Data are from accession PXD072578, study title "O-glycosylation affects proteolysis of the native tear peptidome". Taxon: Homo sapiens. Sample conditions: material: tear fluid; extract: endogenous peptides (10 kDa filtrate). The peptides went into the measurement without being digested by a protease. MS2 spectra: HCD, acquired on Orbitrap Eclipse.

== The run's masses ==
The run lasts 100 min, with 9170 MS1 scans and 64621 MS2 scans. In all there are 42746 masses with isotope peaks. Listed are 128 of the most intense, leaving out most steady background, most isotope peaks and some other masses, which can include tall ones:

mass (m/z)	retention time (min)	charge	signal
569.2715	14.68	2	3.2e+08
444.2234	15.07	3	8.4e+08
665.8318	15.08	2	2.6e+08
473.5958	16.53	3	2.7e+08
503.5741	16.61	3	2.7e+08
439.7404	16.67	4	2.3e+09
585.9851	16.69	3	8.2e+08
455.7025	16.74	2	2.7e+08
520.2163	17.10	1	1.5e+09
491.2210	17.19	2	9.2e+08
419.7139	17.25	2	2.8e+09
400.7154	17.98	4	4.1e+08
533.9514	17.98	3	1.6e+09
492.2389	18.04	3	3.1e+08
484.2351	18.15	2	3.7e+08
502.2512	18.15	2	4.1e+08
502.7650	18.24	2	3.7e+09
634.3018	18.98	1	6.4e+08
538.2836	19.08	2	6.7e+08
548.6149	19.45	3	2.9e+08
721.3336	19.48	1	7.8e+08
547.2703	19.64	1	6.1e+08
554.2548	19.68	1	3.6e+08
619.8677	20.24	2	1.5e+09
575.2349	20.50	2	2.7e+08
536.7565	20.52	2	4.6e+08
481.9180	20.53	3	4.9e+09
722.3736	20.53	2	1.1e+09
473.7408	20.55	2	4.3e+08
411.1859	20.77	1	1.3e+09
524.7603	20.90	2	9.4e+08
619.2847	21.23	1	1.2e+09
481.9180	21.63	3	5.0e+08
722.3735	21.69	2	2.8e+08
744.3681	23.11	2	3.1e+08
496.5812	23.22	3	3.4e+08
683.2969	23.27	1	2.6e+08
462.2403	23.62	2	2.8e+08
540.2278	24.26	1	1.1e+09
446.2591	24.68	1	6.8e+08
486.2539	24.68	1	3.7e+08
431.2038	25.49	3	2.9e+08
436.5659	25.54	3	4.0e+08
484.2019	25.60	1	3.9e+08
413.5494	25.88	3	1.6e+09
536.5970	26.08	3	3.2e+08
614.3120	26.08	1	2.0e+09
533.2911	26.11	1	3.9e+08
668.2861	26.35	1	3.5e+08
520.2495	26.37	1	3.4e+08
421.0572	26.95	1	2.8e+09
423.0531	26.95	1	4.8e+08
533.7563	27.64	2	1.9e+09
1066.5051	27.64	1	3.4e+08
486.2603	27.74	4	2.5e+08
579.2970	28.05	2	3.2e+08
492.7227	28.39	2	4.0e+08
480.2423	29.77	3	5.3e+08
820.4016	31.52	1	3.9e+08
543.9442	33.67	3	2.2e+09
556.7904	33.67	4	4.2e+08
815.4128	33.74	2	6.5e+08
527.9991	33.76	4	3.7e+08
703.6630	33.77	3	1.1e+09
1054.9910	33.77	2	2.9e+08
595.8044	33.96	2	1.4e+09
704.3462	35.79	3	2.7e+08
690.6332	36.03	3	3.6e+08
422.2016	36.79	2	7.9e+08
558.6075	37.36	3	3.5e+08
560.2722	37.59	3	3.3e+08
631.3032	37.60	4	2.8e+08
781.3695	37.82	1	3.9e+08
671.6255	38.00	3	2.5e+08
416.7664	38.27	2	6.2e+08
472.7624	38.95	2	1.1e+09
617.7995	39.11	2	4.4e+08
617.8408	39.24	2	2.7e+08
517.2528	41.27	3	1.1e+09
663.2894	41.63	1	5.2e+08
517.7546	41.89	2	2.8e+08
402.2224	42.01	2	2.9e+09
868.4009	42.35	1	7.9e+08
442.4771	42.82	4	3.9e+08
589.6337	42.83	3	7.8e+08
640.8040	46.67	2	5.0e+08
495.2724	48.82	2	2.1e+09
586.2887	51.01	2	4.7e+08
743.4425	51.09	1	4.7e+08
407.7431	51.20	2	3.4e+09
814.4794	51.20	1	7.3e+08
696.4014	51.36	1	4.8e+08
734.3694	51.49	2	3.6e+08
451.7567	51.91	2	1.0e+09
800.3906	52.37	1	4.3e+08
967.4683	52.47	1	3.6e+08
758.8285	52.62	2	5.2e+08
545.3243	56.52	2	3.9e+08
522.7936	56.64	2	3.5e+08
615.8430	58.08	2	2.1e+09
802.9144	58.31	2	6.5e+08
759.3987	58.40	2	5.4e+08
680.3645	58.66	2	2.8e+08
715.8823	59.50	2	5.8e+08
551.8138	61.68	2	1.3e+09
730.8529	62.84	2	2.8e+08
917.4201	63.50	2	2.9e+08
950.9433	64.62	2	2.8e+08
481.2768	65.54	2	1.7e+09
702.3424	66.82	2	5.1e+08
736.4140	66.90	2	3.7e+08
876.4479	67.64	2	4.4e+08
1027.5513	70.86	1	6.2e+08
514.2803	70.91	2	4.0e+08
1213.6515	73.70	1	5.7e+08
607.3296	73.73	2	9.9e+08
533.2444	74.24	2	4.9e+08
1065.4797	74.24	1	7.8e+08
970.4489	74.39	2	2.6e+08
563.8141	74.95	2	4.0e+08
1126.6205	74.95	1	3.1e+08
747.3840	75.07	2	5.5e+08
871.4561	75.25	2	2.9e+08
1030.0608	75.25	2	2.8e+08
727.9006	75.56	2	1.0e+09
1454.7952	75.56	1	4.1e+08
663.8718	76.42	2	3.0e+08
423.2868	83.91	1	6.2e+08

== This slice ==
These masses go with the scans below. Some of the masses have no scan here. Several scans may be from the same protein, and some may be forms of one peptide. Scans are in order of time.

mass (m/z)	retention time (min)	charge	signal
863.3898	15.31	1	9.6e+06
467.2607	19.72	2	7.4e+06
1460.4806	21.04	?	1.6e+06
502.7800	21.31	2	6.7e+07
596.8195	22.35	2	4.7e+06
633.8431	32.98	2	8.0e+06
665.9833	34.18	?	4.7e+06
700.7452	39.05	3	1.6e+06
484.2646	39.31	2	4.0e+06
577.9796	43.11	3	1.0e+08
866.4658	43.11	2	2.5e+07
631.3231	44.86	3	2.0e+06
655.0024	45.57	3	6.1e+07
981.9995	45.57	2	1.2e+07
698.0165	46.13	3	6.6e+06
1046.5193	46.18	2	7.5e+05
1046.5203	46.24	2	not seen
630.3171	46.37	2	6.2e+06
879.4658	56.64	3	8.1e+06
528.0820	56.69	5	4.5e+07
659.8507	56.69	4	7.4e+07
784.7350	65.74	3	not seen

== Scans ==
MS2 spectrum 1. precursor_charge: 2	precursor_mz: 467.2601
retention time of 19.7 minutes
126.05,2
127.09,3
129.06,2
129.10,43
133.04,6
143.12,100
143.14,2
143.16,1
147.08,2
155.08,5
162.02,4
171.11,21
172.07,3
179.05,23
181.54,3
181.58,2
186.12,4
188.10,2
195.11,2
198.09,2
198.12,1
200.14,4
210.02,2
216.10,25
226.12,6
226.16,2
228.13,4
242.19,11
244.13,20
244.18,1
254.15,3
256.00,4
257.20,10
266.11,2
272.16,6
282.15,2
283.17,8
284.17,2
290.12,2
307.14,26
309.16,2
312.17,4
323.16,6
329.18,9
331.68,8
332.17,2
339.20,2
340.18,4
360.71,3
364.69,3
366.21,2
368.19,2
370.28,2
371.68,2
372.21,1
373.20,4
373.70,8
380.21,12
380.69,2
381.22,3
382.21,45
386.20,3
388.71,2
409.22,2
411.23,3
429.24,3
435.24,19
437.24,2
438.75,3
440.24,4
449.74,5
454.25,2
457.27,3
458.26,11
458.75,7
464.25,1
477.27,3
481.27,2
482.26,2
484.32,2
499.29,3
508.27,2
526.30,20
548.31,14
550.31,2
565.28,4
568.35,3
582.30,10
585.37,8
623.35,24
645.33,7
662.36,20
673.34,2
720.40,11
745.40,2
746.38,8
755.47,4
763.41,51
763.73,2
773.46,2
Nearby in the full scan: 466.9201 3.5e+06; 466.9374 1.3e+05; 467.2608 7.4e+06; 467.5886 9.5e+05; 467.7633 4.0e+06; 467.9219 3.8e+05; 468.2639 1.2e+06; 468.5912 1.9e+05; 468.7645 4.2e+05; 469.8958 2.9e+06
Annotated peaks: 179.05 -> y1, 307.14 -> y2, 435.24 -> y3, 548.31 -> y4, 662.36 -> y5, 763.41 -> y6, 382.21 -> y6 2+, 438.75 -> y7 2+, 171.11 -> b2, 272.16 -> b3, 386.20 -> b4, 499.29 -> b5, 755.47 -> b7, 290.12 -> y2-NH3, 745.40 -> y6-H2O, 746.38 -> y6-NH3, 373.20 -> y6-H2O 2+, 373.70 -> y6-NH3 2+, 254.15 -> b3-H2O, 368.19 -> b4-H2O, 481.27 -> b5-H2O, 482.26 -> b5-NH3, 143.12 -> a2, 458.26 -> prec-H2O 2+, 188.10 -> internal-TN-CO, 198.09 -> internal-TN-H2O, 200.14 -> internal-NL-CO, 216.10 -> internal-TN, 228.13 -> internal-NL, 242.19 -> internal-LK, 257.20 -> internal-KK, 329.18 -> internal-ITN, 370.28 -> internal-LKK, 457.27 -> internal-TNLK, 484.32 -> internal-NLKK, 133.04 -> immonium C(cam)
Potential peptides:
* GITNLKKC(+57.02) [confident]
Further peaks fit a co-eluting peptide: GNKPQGPPPPGKPQ [z=3] - 147.08 -> y1, 172.07 -> b2, 244.13 -> y2, 526.30 -> y5, 582.30 -> b6, 623.35 -> y6, 720.40 -> y7

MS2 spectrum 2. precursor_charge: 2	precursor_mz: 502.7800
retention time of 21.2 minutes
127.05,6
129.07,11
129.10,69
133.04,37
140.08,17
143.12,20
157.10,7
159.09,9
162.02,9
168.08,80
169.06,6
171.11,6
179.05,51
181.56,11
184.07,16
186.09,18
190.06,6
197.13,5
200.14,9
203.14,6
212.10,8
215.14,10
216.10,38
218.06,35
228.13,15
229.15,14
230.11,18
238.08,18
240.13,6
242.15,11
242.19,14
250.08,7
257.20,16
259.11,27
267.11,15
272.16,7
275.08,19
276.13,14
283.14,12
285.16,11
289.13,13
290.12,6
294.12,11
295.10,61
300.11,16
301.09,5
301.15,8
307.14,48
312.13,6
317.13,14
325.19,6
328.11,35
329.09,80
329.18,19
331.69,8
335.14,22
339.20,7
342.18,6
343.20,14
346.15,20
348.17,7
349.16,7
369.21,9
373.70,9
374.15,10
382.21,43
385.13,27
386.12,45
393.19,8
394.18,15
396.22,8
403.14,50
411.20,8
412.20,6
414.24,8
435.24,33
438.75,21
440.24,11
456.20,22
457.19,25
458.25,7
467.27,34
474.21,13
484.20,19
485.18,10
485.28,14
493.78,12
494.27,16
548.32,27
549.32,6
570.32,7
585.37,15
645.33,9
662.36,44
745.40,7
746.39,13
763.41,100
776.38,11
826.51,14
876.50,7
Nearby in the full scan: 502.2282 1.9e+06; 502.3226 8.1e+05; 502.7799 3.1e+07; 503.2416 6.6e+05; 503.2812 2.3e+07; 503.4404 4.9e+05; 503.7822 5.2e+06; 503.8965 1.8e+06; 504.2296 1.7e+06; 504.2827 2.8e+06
Compared with scan 1, this peptide measures about 71.04 Da heavier. Recurring here: that scan's y1, y2, y3, y4, y5, y6, y6 2+ and y7 2+. Shifted by that mass: that scan's b2 to 242.15 (b3 here), b3 to 343.20 (b4 here), b5 to 570.32 (b6 here), b7 to 826.51 (b8 here).
Annotated peaks: 179.05 -> y1, 307.14 -> y2, 435.24 -> y3, 548.32 -> y4, 662.36 -> y5, 331.69 -> y5 2+, 763.41 -> y6, 382.21 -> y6 2+, 876.50 -> y7, 438.75 -> y7 2+, 467.27 -> y8 2+, 129.07 -> b2, 242.15 -> b3, 343.20 -> b4, 570.32 -> b6, 826.51 -> b8, 289.13 -> y2-H2O, 290.12 -> y2-NH3, 645.33 -> y5-NH3, 745.40 -> y6-H2O, 746.39 -> y6-NH3, 373.70 -> y6-NH3 2+, 458.25 -> y8-H2O 2+, 325.19 -> b4-H2O, 493.78 -> prec-H2O 2+, 494.27 -> prec-NH3 2+, 272.16 -> internal-GIT, 329.18 -> internal-ITN, 133.04 -> immonium C(cam)
Potential peptides:
* AGITNLKKC(+57.02) [confident]

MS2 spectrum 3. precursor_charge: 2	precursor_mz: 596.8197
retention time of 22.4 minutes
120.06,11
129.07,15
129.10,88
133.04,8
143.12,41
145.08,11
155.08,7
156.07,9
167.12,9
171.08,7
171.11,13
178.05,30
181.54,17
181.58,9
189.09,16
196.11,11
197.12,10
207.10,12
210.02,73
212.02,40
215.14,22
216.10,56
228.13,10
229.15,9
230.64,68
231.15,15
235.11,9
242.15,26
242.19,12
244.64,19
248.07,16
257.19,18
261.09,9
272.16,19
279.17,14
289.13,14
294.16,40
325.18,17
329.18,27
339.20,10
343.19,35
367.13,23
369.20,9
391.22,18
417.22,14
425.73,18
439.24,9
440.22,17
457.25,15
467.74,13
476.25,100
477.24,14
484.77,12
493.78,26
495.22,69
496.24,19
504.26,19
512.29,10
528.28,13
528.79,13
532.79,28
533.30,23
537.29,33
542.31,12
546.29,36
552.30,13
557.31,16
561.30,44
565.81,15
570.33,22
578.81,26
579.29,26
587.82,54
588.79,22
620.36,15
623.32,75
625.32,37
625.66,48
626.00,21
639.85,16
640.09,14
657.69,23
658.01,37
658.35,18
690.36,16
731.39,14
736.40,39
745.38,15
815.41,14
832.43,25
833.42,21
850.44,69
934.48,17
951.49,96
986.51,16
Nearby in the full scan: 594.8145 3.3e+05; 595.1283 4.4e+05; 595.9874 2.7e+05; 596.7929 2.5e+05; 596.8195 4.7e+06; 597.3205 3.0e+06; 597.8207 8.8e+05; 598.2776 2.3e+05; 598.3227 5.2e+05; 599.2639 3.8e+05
Against scan 2, this peptide measures about 188.08 Da heavier. Recurring here: that scan's b2, b3, b4 and b6. Shifted by that mass: that scan's y1 to 367.13 (y3 here), y2 to 495.22 (y4 here), y3 to 623.32 (y5 here), y4 to 736.40 (y6 here), y5 to 850.44 (y7 here).
Annotated peaks: 120.06 -> y1, 207.10 -> y2, 367.13 -> y3, 495.22 -> y4, 623.32 -> y5, 736.40 -> y6, 850.44 -> y7, 425.73 -> y7 2+, 951.49 -> y8, 476.25 -> y8 2+, 532.79 -> y9 2+, 561.30 -> y10 2+, 129.07 -> b2, 242.15 -> b3, 343.19 -> b4, 457.25 -> b5, 570.33 -> b6, 493.78 -> b9 2+, 537.29 -> b10 2+, 189.09 -> y2-H2O, 832.43 -> y7-H2O, 833.42 -> y7-NH3, 417.22 -> y7-NH3 2+, 934.48 -> y8-NH3, 467.74 -> y8-NH3 2+, 552.30 -> y10-H2O 2+, 325.18 -> b4-H2O, 440.22 -> b5-NH3, 484.77 -> b9-H2O 2+, 528.28 -> b10-H2O 2+, 528.79 -> b10-NH3 2+, 587.82 -> prec-H2O 2+, 143.12 -> internal-GI-CO, 171.11 -> internal-GI, 215.14 -> internal-IT, 216.10 -> internal-TN, 228.13 -> internal-NL, 248.07 -> internal-C(+57.02)S, 257.19 -> internal-KK, 272.16 -> internal-GIT, 289.13 -> internal-KC(+57.02), 329.18 -> internal-ITN, 504.26 -> internal-KKC(+57.02)S, 133.04 -> immonium C(cam)
Potential peptides:
* AGITNLKKC(+57.02)ST [confident]

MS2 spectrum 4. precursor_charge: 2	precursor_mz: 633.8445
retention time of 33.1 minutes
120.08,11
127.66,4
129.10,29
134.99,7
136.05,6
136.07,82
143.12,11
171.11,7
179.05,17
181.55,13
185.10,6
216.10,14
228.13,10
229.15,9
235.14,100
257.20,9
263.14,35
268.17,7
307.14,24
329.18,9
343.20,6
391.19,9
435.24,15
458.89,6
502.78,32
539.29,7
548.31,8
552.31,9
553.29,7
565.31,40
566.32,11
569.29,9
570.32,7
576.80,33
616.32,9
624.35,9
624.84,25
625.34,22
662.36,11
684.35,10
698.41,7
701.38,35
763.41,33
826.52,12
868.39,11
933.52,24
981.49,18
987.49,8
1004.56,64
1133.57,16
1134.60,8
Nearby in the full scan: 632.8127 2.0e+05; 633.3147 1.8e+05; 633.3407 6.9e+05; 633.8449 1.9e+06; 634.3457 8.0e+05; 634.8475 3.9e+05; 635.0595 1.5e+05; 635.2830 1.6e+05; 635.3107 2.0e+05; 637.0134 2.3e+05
Against scan 2, the neutral mass is about 262.13 Da heavier. Shared peaks include that scan's y1, y2, y3, y4, y5 and y6. Shifted by that mass: that scan's b2 to 391.19 (b4 here).
Annotated peaks: 179.05 -> y1, 307.14 -> y2, 435.24 -> y3, 548.31 -> y4, 662.36 -> y5, 763.41 -> y6, 933.52 -> y8, 1004.56 -> y9, 502.78 -> y9 2+, 552.31 -> y10 2+, 263.14 -> b2, 391.19 -> b4, 235.14 -> a2, 624.84 -> prec-H2O 2+, 625.34 -> prec-NH3 2+, 143.12 -> internal-VA-CO, 171.11 -> internal-VA, 216.10 -> internal-TN, 228.13 -> internal-NL, 257.20 -> internal-KK, 329.18 -> internal-ITN, 343.20 -> internal-AGIT, 136.07 -> immonium Y
Potential peptides:
* YVAGITNLKKC(+57.02) [confident]

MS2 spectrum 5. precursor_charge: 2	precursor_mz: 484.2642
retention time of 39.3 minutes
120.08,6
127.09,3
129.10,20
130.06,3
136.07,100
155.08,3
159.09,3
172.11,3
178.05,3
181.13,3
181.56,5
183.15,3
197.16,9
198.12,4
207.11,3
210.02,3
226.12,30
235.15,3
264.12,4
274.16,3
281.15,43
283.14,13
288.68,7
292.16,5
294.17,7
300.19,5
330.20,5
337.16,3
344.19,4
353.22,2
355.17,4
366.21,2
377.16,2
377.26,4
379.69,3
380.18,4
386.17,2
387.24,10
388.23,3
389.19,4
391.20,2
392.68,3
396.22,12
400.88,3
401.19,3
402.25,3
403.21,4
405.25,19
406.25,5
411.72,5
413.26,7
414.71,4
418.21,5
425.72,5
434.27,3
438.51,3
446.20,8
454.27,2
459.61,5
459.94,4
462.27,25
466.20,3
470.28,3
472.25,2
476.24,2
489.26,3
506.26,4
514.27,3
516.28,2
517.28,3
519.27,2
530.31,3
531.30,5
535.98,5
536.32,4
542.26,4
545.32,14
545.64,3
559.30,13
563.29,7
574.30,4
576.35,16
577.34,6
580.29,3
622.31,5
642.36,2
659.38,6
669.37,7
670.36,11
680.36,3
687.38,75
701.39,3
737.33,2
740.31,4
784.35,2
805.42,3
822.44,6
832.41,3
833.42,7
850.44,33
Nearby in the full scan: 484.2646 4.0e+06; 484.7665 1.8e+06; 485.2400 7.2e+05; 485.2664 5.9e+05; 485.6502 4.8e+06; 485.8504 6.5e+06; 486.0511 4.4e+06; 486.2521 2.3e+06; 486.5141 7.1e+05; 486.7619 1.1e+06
Annotated peaks: 281.15 -> y2, 506.26 -> y4, 563.29 -> y5, 292.16 -> b2, 405.25 -> b3, 462.27 -> b4, 687.38 -> b6, 850.44 -> b7, 425.72 -> b7 2+, 274.16 -> b2-H2O, 387.24 -> b3-H2O, 669.37 -> b6-H2O, 670.36 -> b6-NH3, 833.42 -> b7-NH3, 377.26 -> a3, 127.09 -> internal-GP-CO, 155.08 -> internal-GP, 198.12 -> internal-PQ-CO, 226.12 -> internal-PQ, 283.14 -> internal-GPQ, 396.22 -> internal-LGPQ, 446.20 -> internal-GPQY, 136.07 -> immonium Y
Potential peptides:
* KYLGPQYV [confident]

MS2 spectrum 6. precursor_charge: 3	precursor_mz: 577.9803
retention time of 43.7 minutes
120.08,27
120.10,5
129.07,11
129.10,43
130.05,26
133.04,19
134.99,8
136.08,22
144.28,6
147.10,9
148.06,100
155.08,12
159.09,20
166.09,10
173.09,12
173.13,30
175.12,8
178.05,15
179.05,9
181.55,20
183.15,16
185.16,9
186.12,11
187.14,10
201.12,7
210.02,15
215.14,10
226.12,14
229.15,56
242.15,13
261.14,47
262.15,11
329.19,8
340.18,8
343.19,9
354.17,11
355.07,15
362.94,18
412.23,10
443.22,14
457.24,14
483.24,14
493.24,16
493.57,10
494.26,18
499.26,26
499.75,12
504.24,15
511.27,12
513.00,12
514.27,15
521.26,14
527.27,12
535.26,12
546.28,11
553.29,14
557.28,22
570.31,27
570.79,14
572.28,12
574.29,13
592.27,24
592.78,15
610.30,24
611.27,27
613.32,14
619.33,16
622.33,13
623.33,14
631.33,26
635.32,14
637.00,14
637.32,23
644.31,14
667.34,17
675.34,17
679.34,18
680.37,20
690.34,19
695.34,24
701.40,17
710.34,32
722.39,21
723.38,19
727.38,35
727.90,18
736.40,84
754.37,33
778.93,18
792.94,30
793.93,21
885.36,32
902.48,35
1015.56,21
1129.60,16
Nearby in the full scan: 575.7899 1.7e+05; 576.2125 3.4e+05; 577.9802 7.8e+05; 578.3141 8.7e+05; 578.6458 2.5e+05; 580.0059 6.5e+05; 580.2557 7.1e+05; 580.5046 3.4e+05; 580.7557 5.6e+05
Relative to scan 3, the neutral mass is about 539.29 Da heavier. Shared peaks include scan 3's b2, b3, b4 and b5.
Annotated peaks: 148.06 -> y1, 261.14 -> y2, 129.07 -> b2, 242.15 -> b3, 343.19 -> b4, 457.24 -> b5, 570.31 -> b6, 631.33 -> b12 2+, 736.40 -> b14 2+, 792.94 -> b15 2+, 130.05 -> y1-H2O, 793.93 -> y14-NH3 2+, 553.29 -> b6-NH3, 622.33 -> b12-H2O 2+, 727.38 -> b14-H2O 2+, 133.04 -> immonium C(cam)
Potential peptides:
* AGITNLKKC(+57.02)STSPLLE [probable]

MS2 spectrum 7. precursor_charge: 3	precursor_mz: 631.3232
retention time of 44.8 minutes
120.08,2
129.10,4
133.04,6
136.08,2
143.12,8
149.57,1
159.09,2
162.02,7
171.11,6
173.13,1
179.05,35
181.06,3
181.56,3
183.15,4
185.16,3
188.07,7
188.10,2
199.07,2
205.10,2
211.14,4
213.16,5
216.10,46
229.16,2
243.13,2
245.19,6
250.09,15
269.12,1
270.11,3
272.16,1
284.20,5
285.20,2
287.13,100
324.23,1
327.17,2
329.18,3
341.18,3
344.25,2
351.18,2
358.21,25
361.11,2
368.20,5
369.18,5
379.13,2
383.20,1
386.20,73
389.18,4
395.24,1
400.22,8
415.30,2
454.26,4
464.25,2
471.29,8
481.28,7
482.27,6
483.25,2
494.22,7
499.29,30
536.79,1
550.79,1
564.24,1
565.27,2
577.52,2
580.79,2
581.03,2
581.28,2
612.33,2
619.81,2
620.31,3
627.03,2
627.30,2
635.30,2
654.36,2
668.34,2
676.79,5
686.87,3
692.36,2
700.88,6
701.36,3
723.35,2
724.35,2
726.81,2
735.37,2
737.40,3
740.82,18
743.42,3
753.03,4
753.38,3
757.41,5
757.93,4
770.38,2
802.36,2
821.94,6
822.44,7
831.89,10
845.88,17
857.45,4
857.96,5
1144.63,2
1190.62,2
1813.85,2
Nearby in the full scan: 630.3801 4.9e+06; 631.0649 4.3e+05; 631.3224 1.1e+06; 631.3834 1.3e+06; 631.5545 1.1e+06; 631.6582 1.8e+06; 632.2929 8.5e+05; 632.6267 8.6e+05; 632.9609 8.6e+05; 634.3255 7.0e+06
Compared with scan 1, this peptide measures about 958.44 Da heavier. Recurring here: that scan's b2, b3, b4, b5 and y1.
Annotated peaks: 179.05 -> y1, 250.09 -> y2, 379.13 -> y3, 171.11 -> b2, 272.16 -> b3, 386.20 -> b4, 499.29 -> b5, 1190.62 -> b11, 700.88 -> b13 2+, 757.41 -> b14 2+, 821.94 -> b15 2+, 361.11 -> y3-H2O, 368.20 -> b4-H2O, 369.18 -> b4-NH3, 481.28 -> b5-H2O, 482.27 -> b5-NH3, 692.36 -> b13-NH3 2+, 143.12 -> a2, 358.21 -> a4, 471.29 -> a5, 324.23 -> internal-PLL, 329.18 -> internal-ITN, 133.04 -> immonium C(cam), 822.44 -> b15 2+ M+1
Potential peptides:
* GITNLKKC(+57.02)STSPLLEAC(+57.02) [confident]

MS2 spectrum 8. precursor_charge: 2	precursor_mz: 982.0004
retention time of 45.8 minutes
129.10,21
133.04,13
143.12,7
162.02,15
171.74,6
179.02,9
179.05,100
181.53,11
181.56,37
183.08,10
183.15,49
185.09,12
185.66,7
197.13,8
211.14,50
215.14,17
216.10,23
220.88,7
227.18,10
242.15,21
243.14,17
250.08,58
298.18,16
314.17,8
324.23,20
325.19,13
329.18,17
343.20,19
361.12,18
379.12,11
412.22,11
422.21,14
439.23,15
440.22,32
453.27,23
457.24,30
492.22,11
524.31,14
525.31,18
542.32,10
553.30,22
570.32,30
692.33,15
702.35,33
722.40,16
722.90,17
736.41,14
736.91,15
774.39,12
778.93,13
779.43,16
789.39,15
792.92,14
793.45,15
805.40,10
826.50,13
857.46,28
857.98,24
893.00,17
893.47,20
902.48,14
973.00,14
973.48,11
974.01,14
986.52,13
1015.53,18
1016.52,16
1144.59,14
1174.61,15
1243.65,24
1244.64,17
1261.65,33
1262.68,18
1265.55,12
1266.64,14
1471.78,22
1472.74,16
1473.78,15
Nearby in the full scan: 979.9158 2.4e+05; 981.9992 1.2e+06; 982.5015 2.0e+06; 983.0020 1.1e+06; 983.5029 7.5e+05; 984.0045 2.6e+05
Against scan 7, the neutral mass is about 71.04 Da heavier. The peaks in common include that scan's y1, y2 and y3. Moved by the same mass: scan 7's b2 to 242.15 (b3 here), b3 to 343.20 (b4 here), b4 to 457.24 (b5 here), b5 to 570.32 (b6 here), b11 to 1261.65 (b12 here).
Annotated peaks: 179.05 -> y1, 250.08 -> y2, 379.12 -> y3, 492.22 -> y4, 702.35 -> y6, 789.39 -> y7, 242.15 -> b3, 343.20 -> b4, 457.24 -> b5, 570.32 -> b6, 826.50 -> b8, 1174.61 -> b11, 1261.65 -> b12, 1471.78 -> b14, 736.41 -> b14 2+, 857.46 -> b16 2+, 893.00 -> b17 2+, 361.12 -> y3-H2O, 325.19 -> b4-H2O, 439.23 -> b5-H2O, 440.22 -> b5-NH3, 553.30 -> b6-NH3, 1243.65 -> b12-H2O, 1244.64 -> b12-NH3, 973.00 -> prec-H2O 2+, 973.48 -> prec-NH3 2+, 183.15 -> internal-PL-CO, 185.09 -> internal-SP, 197.13 -> internal-IT-H2O, 211.14 -> internal-PL, 215.14 -> internal-IT, 216.10 -> internal-TN, 298.18 -> internal-SPL, 324.23 -> internal-PLL, 329.18 -> internal-ITN, 453.27 -> internal-PLLE, 524.31 -> internal-PLLEA, 133.04 -> immonium C(cam)
Potential peptides:
* AGITNLKKC(+57.02)STSPLLEAC(+57.02) [confident]

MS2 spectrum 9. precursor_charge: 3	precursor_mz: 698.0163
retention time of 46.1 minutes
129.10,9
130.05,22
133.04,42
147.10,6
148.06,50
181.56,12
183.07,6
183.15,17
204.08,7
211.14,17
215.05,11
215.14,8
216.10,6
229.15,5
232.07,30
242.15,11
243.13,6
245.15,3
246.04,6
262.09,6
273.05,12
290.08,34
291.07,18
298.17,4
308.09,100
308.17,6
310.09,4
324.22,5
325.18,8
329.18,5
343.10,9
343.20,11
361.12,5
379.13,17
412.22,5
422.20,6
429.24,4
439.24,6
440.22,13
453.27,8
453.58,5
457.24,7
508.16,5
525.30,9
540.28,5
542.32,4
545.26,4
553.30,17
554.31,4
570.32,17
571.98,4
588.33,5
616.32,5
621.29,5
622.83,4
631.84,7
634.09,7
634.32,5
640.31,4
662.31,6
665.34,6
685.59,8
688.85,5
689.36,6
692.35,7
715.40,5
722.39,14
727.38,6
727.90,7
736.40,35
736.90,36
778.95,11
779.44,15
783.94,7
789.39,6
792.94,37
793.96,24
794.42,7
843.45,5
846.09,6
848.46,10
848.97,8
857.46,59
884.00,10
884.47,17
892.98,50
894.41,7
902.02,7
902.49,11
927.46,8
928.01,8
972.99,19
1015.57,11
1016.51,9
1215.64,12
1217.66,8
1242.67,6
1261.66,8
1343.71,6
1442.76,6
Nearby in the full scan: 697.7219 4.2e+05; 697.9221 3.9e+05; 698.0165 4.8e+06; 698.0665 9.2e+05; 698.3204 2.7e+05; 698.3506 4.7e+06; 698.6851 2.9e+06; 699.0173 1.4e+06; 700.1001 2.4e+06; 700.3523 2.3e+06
Relative to scan 8, this peptide measures about 129.04 Da heavier. Shared peaks include that scan's b3, b4, b5, b6, b12, b14 2+, b16 2+ and b17 2+. Shifted by that mass: scan 8's y1 to 308.09 (y2 here), y2 to 379.13 (y3 here).
Annotated peaks: 148.06 -> y1, 308.09 -> y2, 379.13 -> y3, 242.15 -> b3, 343.20 -> b4, 457.24 -> b5, 570.32 -> b6, 1261.66 -> b12, 736.40 -> b14 2+, 792.94 -> b15 2+, 857.46 -> b16 2+, 892.98 -> b17 2+, 972.99 -> b18 2+, 130.05 -> y1-H2O, 290.08 -> y2-H2O, 361.12 -> y3-H2O, 325.18 -> b4-H2O, 440.22 -> b5-NH3, 553.30 -> b6-NH3, 783.94 -> b15-H2O 2+, 848.46 -> b16-H2O 2+, 884.47 -> b17-NH3 2+, 429.24 -> a5, 183.15 -> internal-PL-CO, 204.08 -> internal-AC(+57.02)-CO, 211.14 -> internal-PL, 215.14 -> internal-IT, 216.10 -> internal-TN, 232.07 -> internal-AC(+57.02), 243.13 -> internal-LE, 298.17 -> internal-SPL, 324.22 -> internal-PLL, 329.18 -> internal-ITN, 453.27 -> internal-PLLE, 133.04 -> immonium C(cam), 736.90 -> b14 2+ M+1
Potential peptides:
* AGITNLKKC(+57.02)STSPLLEAC(+57.02)E [confident]

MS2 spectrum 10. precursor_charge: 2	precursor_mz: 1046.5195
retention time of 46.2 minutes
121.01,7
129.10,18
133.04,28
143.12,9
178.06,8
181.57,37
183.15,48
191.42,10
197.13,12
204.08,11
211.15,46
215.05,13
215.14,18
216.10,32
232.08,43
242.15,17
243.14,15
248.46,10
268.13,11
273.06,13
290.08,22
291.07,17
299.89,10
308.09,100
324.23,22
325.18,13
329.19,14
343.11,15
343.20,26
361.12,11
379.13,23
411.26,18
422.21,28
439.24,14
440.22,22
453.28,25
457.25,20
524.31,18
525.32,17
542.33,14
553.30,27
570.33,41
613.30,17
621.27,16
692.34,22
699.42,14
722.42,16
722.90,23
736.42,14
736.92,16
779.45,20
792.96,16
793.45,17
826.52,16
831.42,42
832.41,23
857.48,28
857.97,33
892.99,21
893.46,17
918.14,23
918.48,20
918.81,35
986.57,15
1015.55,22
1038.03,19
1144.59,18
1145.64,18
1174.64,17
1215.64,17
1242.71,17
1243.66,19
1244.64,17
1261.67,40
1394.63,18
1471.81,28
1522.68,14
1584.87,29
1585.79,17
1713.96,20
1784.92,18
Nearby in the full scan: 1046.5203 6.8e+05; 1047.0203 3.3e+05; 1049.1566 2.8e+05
Same neutral mass as scan 9, at another charge and at about the same time. The peaks in common include scan 9's b3, b4, b5, b6, b12, b17 2+, y2 and y3.
Annotated peaks: 308.09 -> y2, 379.13 -> y3, 621.27 -> y5, 1394.63 -> y12, 242.15 -> b3, 343.20 -> b4, 457.25 -> b5, 570.33 -> b6, 826.52 -> b8, 986.57 -> b9, 1174.64 -> b11, 1261.67 -> b12, 1471.81 -> b14, 1584.87 -> b15, 792.96 -> b15 2+, 1713.96 -> b16, 857.48 -> b16 2+, 892.99 -> b17 2+, 290.08 -> y2-H2O, 361.12 -> y3-H2O, 325.18 -> b4-H2O, 439.24 -> b5-H2O, 440.22 -> b5-NH3, 553.30 -> b6-NH3, 1243.66 -> b12-H2O, 1244.64 -> b12-NH3, 542.33 -> a6, 1038.03 -> prec-NH3 2+, 324.23 -> internal-PLL, 453.28 -> internal-PLLE, 133.04 -> immonium C(cam)
Potential peptides:
* AGITNLKKC(+57.02)STSPLLEAC(+57.02)E [confident]

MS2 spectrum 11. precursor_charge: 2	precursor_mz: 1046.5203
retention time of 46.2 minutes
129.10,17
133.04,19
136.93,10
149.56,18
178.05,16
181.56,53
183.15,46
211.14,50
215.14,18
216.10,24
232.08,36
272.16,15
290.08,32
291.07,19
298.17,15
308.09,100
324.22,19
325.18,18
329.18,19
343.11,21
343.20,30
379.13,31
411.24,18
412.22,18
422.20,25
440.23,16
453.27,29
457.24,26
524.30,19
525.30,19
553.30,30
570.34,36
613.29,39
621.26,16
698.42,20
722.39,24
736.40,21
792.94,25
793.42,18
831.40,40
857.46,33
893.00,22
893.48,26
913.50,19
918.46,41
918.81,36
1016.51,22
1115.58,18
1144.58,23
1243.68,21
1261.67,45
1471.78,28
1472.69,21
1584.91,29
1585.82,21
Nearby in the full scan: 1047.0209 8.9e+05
Same neutral mass as scan 9, at another charge and at about the same time. Recurring here: scan 9's b4, b5, b12, b14 2+, b15 2+, b16 2+, y2 and y3.
Annotated peaks: 308.09 -> y2, 379.13 -> y3, 621.26 -> y5, 831.40 -> y7, 343.20 -> b4, 457.24 -> b5, 698.42 -> b7, 1261.67 -> b12, 1471.78 -> b14, 736.40 -> b14 2+, 1584.91 -> b15, 792.94 -> b15 2+, 857.46 -> b16 2+, 290.08 -> y2-H2O, 325.18 -> b4-H2O, 553.30 -> b6-NH3, 329.18 -> internal-ITN, 453.27 -> internal-PLLE, 133.04 -> immonium C(cam)
Potential peptides:
* AGITNLKKC(+57.02)STSPLLEAC(+57.02)E [probable]

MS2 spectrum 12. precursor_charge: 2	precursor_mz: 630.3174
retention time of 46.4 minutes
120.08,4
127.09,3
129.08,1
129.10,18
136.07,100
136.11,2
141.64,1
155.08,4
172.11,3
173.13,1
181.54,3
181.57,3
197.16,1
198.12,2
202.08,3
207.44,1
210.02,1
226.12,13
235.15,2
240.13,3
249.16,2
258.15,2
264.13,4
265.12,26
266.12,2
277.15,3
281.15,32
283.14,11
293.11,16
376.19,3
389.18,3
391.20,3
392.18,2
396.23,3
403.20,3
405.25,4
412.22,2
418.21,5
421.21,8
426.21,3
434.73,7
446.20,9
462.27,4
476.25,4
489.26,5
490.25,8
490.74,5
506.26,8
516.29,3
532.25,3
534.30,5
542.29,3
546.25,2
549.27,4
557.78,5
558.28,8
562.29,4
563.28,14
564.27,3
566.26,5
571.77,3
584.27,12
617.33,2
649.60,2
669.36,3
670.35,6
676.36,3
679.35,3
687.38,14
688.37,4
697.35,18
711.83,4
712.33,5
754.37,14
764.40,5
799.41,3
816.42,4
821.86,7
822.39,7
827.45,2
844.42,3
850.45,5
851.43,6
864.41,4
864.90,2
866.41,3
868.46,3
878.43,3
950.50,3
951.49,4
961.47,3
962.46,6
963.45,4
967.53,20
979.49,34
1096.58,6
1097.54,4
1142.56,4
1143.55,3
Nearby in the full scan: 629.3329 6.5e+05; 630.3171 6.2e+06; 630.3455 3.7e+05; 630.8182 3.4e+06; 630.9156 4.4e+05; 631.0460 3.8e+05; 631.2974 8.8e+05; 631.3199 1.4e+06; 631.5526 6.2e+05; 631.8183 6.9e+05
Relative to scan 5, the neutral mass is about 292.11 Da heavier. The peaks in common include scan 5's y2, y4 and y5. Shifted by that mass: scan 5's b2 to 584.27 (b4 here), b3 to 697.35 (b5 here), b4 to 754.37 (b6 here), b6 to 979.49 (b8 here), b7 to 1142.56 (b9 here).
Annotated peaks: 281.15 -> y2, 506.26 -> y4, 563.28 -> y5, 676.36 -> y6, 967.53 -> y8, 1096.58 -> y9, 293.11 -> b2, 421.21 -> b3, 584.27 -> b4, 697.35 -> b5, 754.37 -> b6, 851.43 -> b7, 426.21 -> b7 2+, 979.49 -> b8, 490.25 -> b8 2+, 1142.56 -> b9, 571.77 -> b9 2+, 391.20 -> y3-H2O, 392.18 -> y3-NH3, 546.25 -> y5-NH3, 822.39 -> y7-NH3, 950.50 -> y8-NH3, 403.20 -> b3-H2O, 566.26 -> b4-H2O, 679.35 -> b5-H2O, 961.47 -> b8-H2O, 962.46 -> b8-NH3, 265.12 -> a2, 951.49 -> a8, 198.12 -> internal-PQ-CO, 226.12 -> internal-PQ, 240.13 -> internal-EK-H2O, 249.16 -> internal-YL-CO, 258.15 -> internal-EK, 277.15 -> internal-YL, 283.14 -> internal-GPQ, 396.23 -> internal-LGPQ, 405.25 -> internal-KYL, 446.20 -> internal-GPQY, 462.27 -> internal-KYLG, 136.07 -> immonium Y
Potential peptides:
* YEKYLGPQYV [confident]

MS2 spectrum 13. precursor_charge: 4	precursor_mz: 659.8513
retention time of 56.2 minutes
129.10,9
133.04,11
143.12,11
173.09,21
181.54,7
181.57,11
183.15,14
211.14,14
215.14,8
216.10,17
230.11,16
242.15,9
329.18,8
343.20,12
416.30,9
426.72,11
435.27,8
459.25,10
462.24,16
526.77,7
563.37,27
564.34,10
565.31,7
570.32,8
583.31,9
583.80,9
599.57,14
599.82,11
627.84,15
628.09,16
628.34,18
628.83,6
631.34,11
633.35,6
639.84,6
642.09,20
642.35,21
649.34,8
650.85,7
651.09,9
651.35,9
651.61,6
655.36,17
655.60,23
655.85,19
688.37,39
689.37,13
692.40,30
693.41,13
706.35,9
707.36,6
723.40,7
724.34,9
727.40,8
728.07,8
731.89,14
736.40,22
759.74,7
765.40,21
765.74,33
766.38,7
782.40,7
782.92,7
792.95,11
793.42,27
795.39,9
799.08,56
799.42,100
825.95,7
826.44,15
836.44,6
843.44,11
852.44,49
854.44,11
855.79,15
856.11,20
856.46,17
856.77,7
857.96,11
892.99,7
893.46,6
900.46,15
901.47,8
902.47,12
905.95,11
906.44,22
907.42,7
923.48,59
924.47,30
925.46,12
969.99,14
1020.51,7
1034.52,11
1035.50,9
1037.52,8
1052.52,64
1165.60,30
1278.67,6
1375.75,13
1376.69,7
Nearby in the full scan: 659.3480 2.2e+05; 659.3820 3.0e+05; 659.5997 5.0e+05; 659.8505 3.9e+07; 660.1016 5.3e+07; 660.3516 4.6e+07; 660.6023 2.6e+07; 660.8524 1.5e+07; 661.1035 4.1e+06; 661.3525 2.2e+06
Relative to scan 9, this peptide measures about 544.35 Da heavier. Shared peaks include that scan's b3, b4, b6, b14 2+, b15 2+ and b17 2+. Moved by the same mass: scan 9's y1 to 692.40 (y5 here), y2 to 852.44 (y6 here), y3 to 923.48 (y7 here).
Annotated peaks: 416.30 -> y3, 563.37 -> y4, 692.40 -> y5, 852.44 -> y6, 426.72 -> y6 2+, 923.48 -> y7, 462.24 -> y7 2+, 1052.52 -> y8, 526.77 -> y8 2+, 1165.60 -> y9, 583.31 -> y9 2+, 1278.67 -> y10, 639.84 -> y10 2+, 1375.75 -> y11, 688.37 -> y11 2+, 459.25 -> y11 3+, 731.89 -> y12 2+, 782.40 -> y13 2+, 905.95 -> y15 2+, 969.99 -> y16 2+, 727.40 -> y18 3+, 765.40 -> y19 3+, 799.08 -> y20 3+, 599.57 -> y20 4+, 627.84 -> y21 4+, 855.79 -> y22 3+, 642.09 -> y22 4+, 242.15 -> b3, 343.20 -> b4, 570.32 -> b6, 631.34 -> b12 2+, 736.40 -> b14 2+, 792.95 -> b15 2+, 892.99 -> b17 2+, 1037.52 -> b19 2+, 906.44 -> y7-NH3, 1034.52 -> y8-H2O, 1035.50 -> y8-NH3, 655.36 -> prec-H2O 4+, 655.60 -> prec-NH3 4+, 183.15 -> internal-PL-CO, 211.14 -> internal-PL, 215.14 -> internal-IT, 216.10 -> internal-TN, 329.18 -> internal-ITN, 133.04 -> immonium C(cam), 599.82 -> y20 4+ M+1, 628.09 -> y21 4+ M+1, 628.34 -> y21 4+ M+2, 642.35 -> y22 4+ M+1, 655.85 -> prec-NH3 4+ M+1, 765.74 -> y19 3+ M+1, 799.42 -> y20 3+ M+1
Potential peptides:
* AGITNLKKC(+57.02)STSPLLEAC(+57.02)EFLRK [confident]

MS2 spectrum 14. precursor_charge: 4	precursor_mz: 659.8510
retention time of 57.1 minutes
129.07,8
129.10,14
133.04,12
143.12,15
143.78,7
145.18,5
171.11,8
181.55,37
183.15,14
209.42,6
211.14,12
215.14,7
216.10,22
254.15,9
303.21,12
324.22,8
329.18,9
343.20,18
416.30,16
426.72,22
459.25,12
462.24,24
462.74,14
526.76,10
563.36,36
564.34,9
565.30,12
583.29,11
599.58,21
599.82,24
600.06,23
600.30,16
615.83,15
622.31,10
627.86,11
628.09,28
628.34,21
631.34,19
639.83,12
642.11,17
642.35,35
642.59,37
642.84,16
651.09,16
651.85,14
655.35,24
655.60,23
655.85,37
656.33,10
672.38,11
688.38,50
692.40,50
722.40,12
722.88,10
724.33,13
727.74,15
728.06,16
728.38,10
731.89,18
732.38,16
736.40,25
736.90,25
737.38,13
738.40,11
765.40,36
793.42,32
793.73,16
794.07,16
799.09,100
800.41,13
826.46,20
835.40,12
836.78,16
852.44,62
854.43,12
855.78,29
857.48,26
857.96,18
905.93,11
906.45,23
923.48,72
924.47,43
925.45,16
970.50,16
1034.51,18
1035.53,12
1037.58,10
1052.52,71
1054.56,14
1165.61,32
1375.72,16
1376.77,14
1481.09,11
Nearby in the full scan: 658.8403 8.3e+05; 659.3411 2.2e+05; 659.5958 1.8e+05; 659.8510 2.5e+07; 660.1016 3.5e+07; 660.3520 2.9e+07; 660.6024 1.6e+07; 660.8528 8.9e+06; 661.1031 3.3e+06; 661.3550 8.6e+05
The same precursor as scan 13. Shared peaks include scan 13's y9, y11 2+, y11 3+, y12 2+, y15 2+, y19 3+, y20 3+ and y22 3+.
Annotated peaks: 303.21 -> y2, 416.30 -> y3, 563.36 -> y4, 692.40 -> y5, 852.44 -> y6, 426.72 -> y6 2+, 923.48 -> y7, 462.24 -> y7 2+, 1052.52 -> y8, 526.76 -> y8 2+, 1165.61 -> y9, 583.29 -> y9 2+, 1375.72 -> y11, 688.38 -> y11 2+, 459.25 -> y11 3+, 731.89 -> y12 2+, 905.93 -> y15 2+, 765.40 -> y19 3+, 799.09 -> y20 3+, 836.78 -> y21 3+, 855.78 -> y22 3+, 129.07 -> b2, 343.20 -> b4, 631.34 -> b12 2+, 736.40 -> b14 2+, 857.48 -> b16 2+, 129.10 -> y1-H2O, 835.40 -> y6-NH3, 906.45 -> y7-NH3, 1034.51 -> y8-H2O, 722.88 -> y12-H2O 2+, 655.35 -> prec-H2O 4+, 655.60 -> prec-NH3 4+, 143.12 -> internal-GI-CO, 171.11 -> internal-GI, 183.15 -> internal-PL-CO, 211.14 -> internal-PL, 215.14 -> internal-IT, 216.10 -> internal-TN, 329.18 -> internal-ITN, 133.04 -> immonium C(cam), 736.90 -> b14 2+ M+1
Potential peptides:
* AGITNLKKC(+57.02)STSPLLEAC(+57.02)EFLRK [confident]

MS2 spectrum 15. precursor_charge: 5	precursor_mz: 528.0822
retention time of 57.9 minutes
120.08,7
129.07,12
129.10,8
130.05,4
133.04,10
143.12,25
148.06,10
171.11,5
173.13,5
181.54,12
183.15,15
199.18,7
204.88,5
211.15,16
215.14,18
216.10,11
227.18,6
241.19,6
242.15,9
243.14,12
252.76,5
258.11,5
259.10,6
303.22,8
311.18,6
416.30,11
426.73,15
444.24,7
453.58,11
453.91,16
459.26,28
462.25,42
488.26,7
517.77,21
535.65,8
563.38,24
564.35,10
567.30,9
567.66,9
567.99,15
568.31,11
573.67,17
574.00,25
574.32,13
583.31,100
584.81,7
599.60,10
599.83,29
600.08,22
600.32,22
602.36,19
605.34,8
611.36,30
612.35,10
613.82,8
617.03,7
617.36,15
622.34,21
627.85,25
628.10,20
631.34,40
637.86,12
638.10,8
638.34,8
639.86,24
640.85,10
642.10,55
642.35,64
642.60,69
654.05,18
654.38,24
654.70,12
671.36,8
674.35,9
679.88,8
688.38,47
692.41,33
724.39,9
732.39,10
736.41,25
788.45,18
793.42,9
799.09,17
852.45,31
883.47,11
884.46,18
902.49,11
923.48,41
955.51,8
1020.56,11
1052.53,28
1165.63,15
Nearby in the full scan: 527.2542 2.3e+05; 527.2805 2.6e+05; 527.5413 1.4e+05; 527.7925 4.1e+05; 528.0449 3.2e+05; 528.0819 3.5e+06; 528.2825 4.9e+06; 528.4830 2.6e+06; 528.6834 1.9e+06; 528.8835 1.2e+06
Same neutral mass as scan 14, in a different charge state. The peaks in common include scan 14's y6 2+, y7, y7 2+, y8, y9, y11 2+, y11 3+ and y20 3+.
Annotated peaks: 303.22 -> y2, 416.30 -> y3, 563.38 -> y4, 692.41 -> y5, 852.45 -> y6, 426.73 -> y6 2+, 923.48 -> y7, 462.25 -> y7 2+, 1052.53 -> y8, 1165.63 -> y9, 583.31 -> y9 2+, 639.86 -> y10 2+, 688.38 -> y11 2+, 459.26 -> y11 3+, 488.26 -> y12 3+, 799.09 -> y20 3+, 129.07 -> b2, 242.15 -> b3, 631.34 -> b12 2+, 679.88 -> b13 2+, 453.58 -> b13 3+, 736.41 -> b14 2+, 129.10 -> y1-H2O, 517.77 -> y8-H2O 2+, 622.34 -> b12-H2O 2+, 671.36 -> b13-NH3 2+, 884.46 -> b17-NH3 2+, 120.08 -> immonium F, 133.04 -> immonium C(cam), 453.91 -> b13 3+ M+1
Potential peptides:
* AGITNLKKC(+57.02)STSPLLEAC(+57.02)EFLRK [confident]

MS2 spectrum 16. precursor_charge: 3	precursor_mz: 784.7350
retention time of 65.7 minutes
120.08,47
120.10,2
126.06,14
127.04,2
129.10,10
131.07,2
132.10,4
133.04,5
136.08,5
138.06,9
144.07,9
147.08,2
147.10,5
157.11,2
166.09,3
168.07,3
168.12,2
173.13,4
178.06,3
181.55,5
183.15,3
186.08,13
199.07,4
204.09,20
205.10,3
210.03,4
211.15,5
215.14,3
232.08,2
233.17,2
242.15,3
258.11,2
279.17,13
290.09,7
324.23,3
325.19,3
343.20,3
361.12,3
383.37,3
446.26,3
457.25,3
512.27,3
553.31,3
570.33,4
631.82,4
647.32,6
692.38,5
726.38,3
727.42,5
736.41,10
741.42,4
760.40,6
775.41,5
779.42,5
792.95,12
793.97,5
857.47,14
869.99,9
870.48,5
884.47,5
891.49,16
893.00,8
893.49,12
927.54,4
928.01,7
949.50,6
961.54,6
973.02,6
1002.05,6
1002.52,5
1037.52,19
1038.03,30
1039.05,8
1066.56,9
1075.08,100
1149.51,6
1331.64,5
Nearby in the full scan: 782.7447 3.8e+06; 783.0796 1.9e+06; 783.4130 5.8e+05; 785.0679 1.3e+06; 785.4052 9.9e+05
Against scan 9, this peptide measures about 260.16 Da heavier. Shared peaks include scan 9's b3, b4, b6, b14 2+, b15 2+, b16 2+ and b17 2+.
Annotated peaks: 132.10 -> y1, 279.17 -> y2, 242.15 -> b3, 343.20 -> b4, 457.25 -> b5, 570.33 -> b6, 736.41 -> b14 2+, 792.95 -> b15 2+, 857.47 -> b16 2+, 893.00 -> b17 2+, 973.02 -> b18 2+, 1037.52 -> b19 2+, 325.19 -> b4-H2O, 553.31 -> b6-NH3, 884.47 -> b17-NH3 2+, 324.23 -> internal-PLL, 361.12 -> internal-EAC(+57.02), 120.08 -> immonium F, 133.04 -> immonium C(cam), 1038.03 -> b19 2+ M+1
Potential peptides:
* AGITNLKKC(+57.02)STSPLLEAC(+57.02)EFL [confident]

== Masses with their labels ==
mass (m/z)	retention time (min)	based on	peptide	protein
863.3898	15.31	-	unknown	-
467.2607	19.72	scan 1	GITNLKKC(+57.02)	LTF
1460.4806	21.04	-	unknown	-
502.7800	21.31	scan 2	AGITNLKKC(+57.02)	LTF
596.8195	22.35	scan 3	AGITNLKKC(+57.02)ST	LTF
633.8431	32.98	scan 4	YVAGITNLKKC(+57.02)	LTF
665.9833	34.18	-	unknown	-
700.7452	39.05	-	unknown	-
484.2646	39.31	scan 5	KYLGPQYV	LTF
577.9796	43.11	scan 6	AGITNLKKC(+57.02)STSPLLE	LTF
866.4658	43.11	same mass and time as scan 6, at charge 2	AGITNLKKC(+57.02)STSPLLE	LTF
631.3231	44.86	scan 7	GITNLKKC(+57.02)STSPLLEAC(+57.02)	LTF
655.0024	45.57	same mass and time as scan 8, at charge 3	AGITNLKKC(+57.02)STSPLLEAC(+57.02)	LTF
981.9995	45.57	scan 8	AGITNLKKC(+57.02)STSPLLEAC(+57.02)	LTF
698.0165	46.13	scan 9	AGITNLKKC(+57.02)STSPLLEAC(+57.02)E	LTF
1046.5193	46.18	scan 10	AGITNLKKC(+57.02)STSPLLEAC(+57.02)E	LTF
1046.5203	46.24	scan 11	AGITNLKKC(+57.02)STSPLLEAC(+57.02)E	LTF
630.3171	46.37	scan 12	YEKYLGPQYV	LTF
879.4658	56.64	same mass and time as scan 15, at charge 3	AGITNLKKC(+57.02)STSPLLEAC(+57.02)EFLRK	LTF
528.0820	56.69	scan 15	AGITNLKKC(+57.02)STSPLLEAC(+57.02)EFLRK	LTF
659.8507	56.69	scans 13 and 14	AGITNLKKC(+57.02)STSPLLEAC(+57.02)EFLRK	LTF
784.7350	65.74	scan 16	AGITNLKKC(+57.02)STSPLLEAC(+57.02)EFL	LTF

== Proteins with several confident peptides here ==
- Scans 1, 2, 3, 4, 5, 6, 7, 8, 9, 10, 11, 12, 13, 14, 15 and 16: 12 peptides of Lactotransferrin (LTF, P02788). These scans cover residues 678-710 of its 710 residues.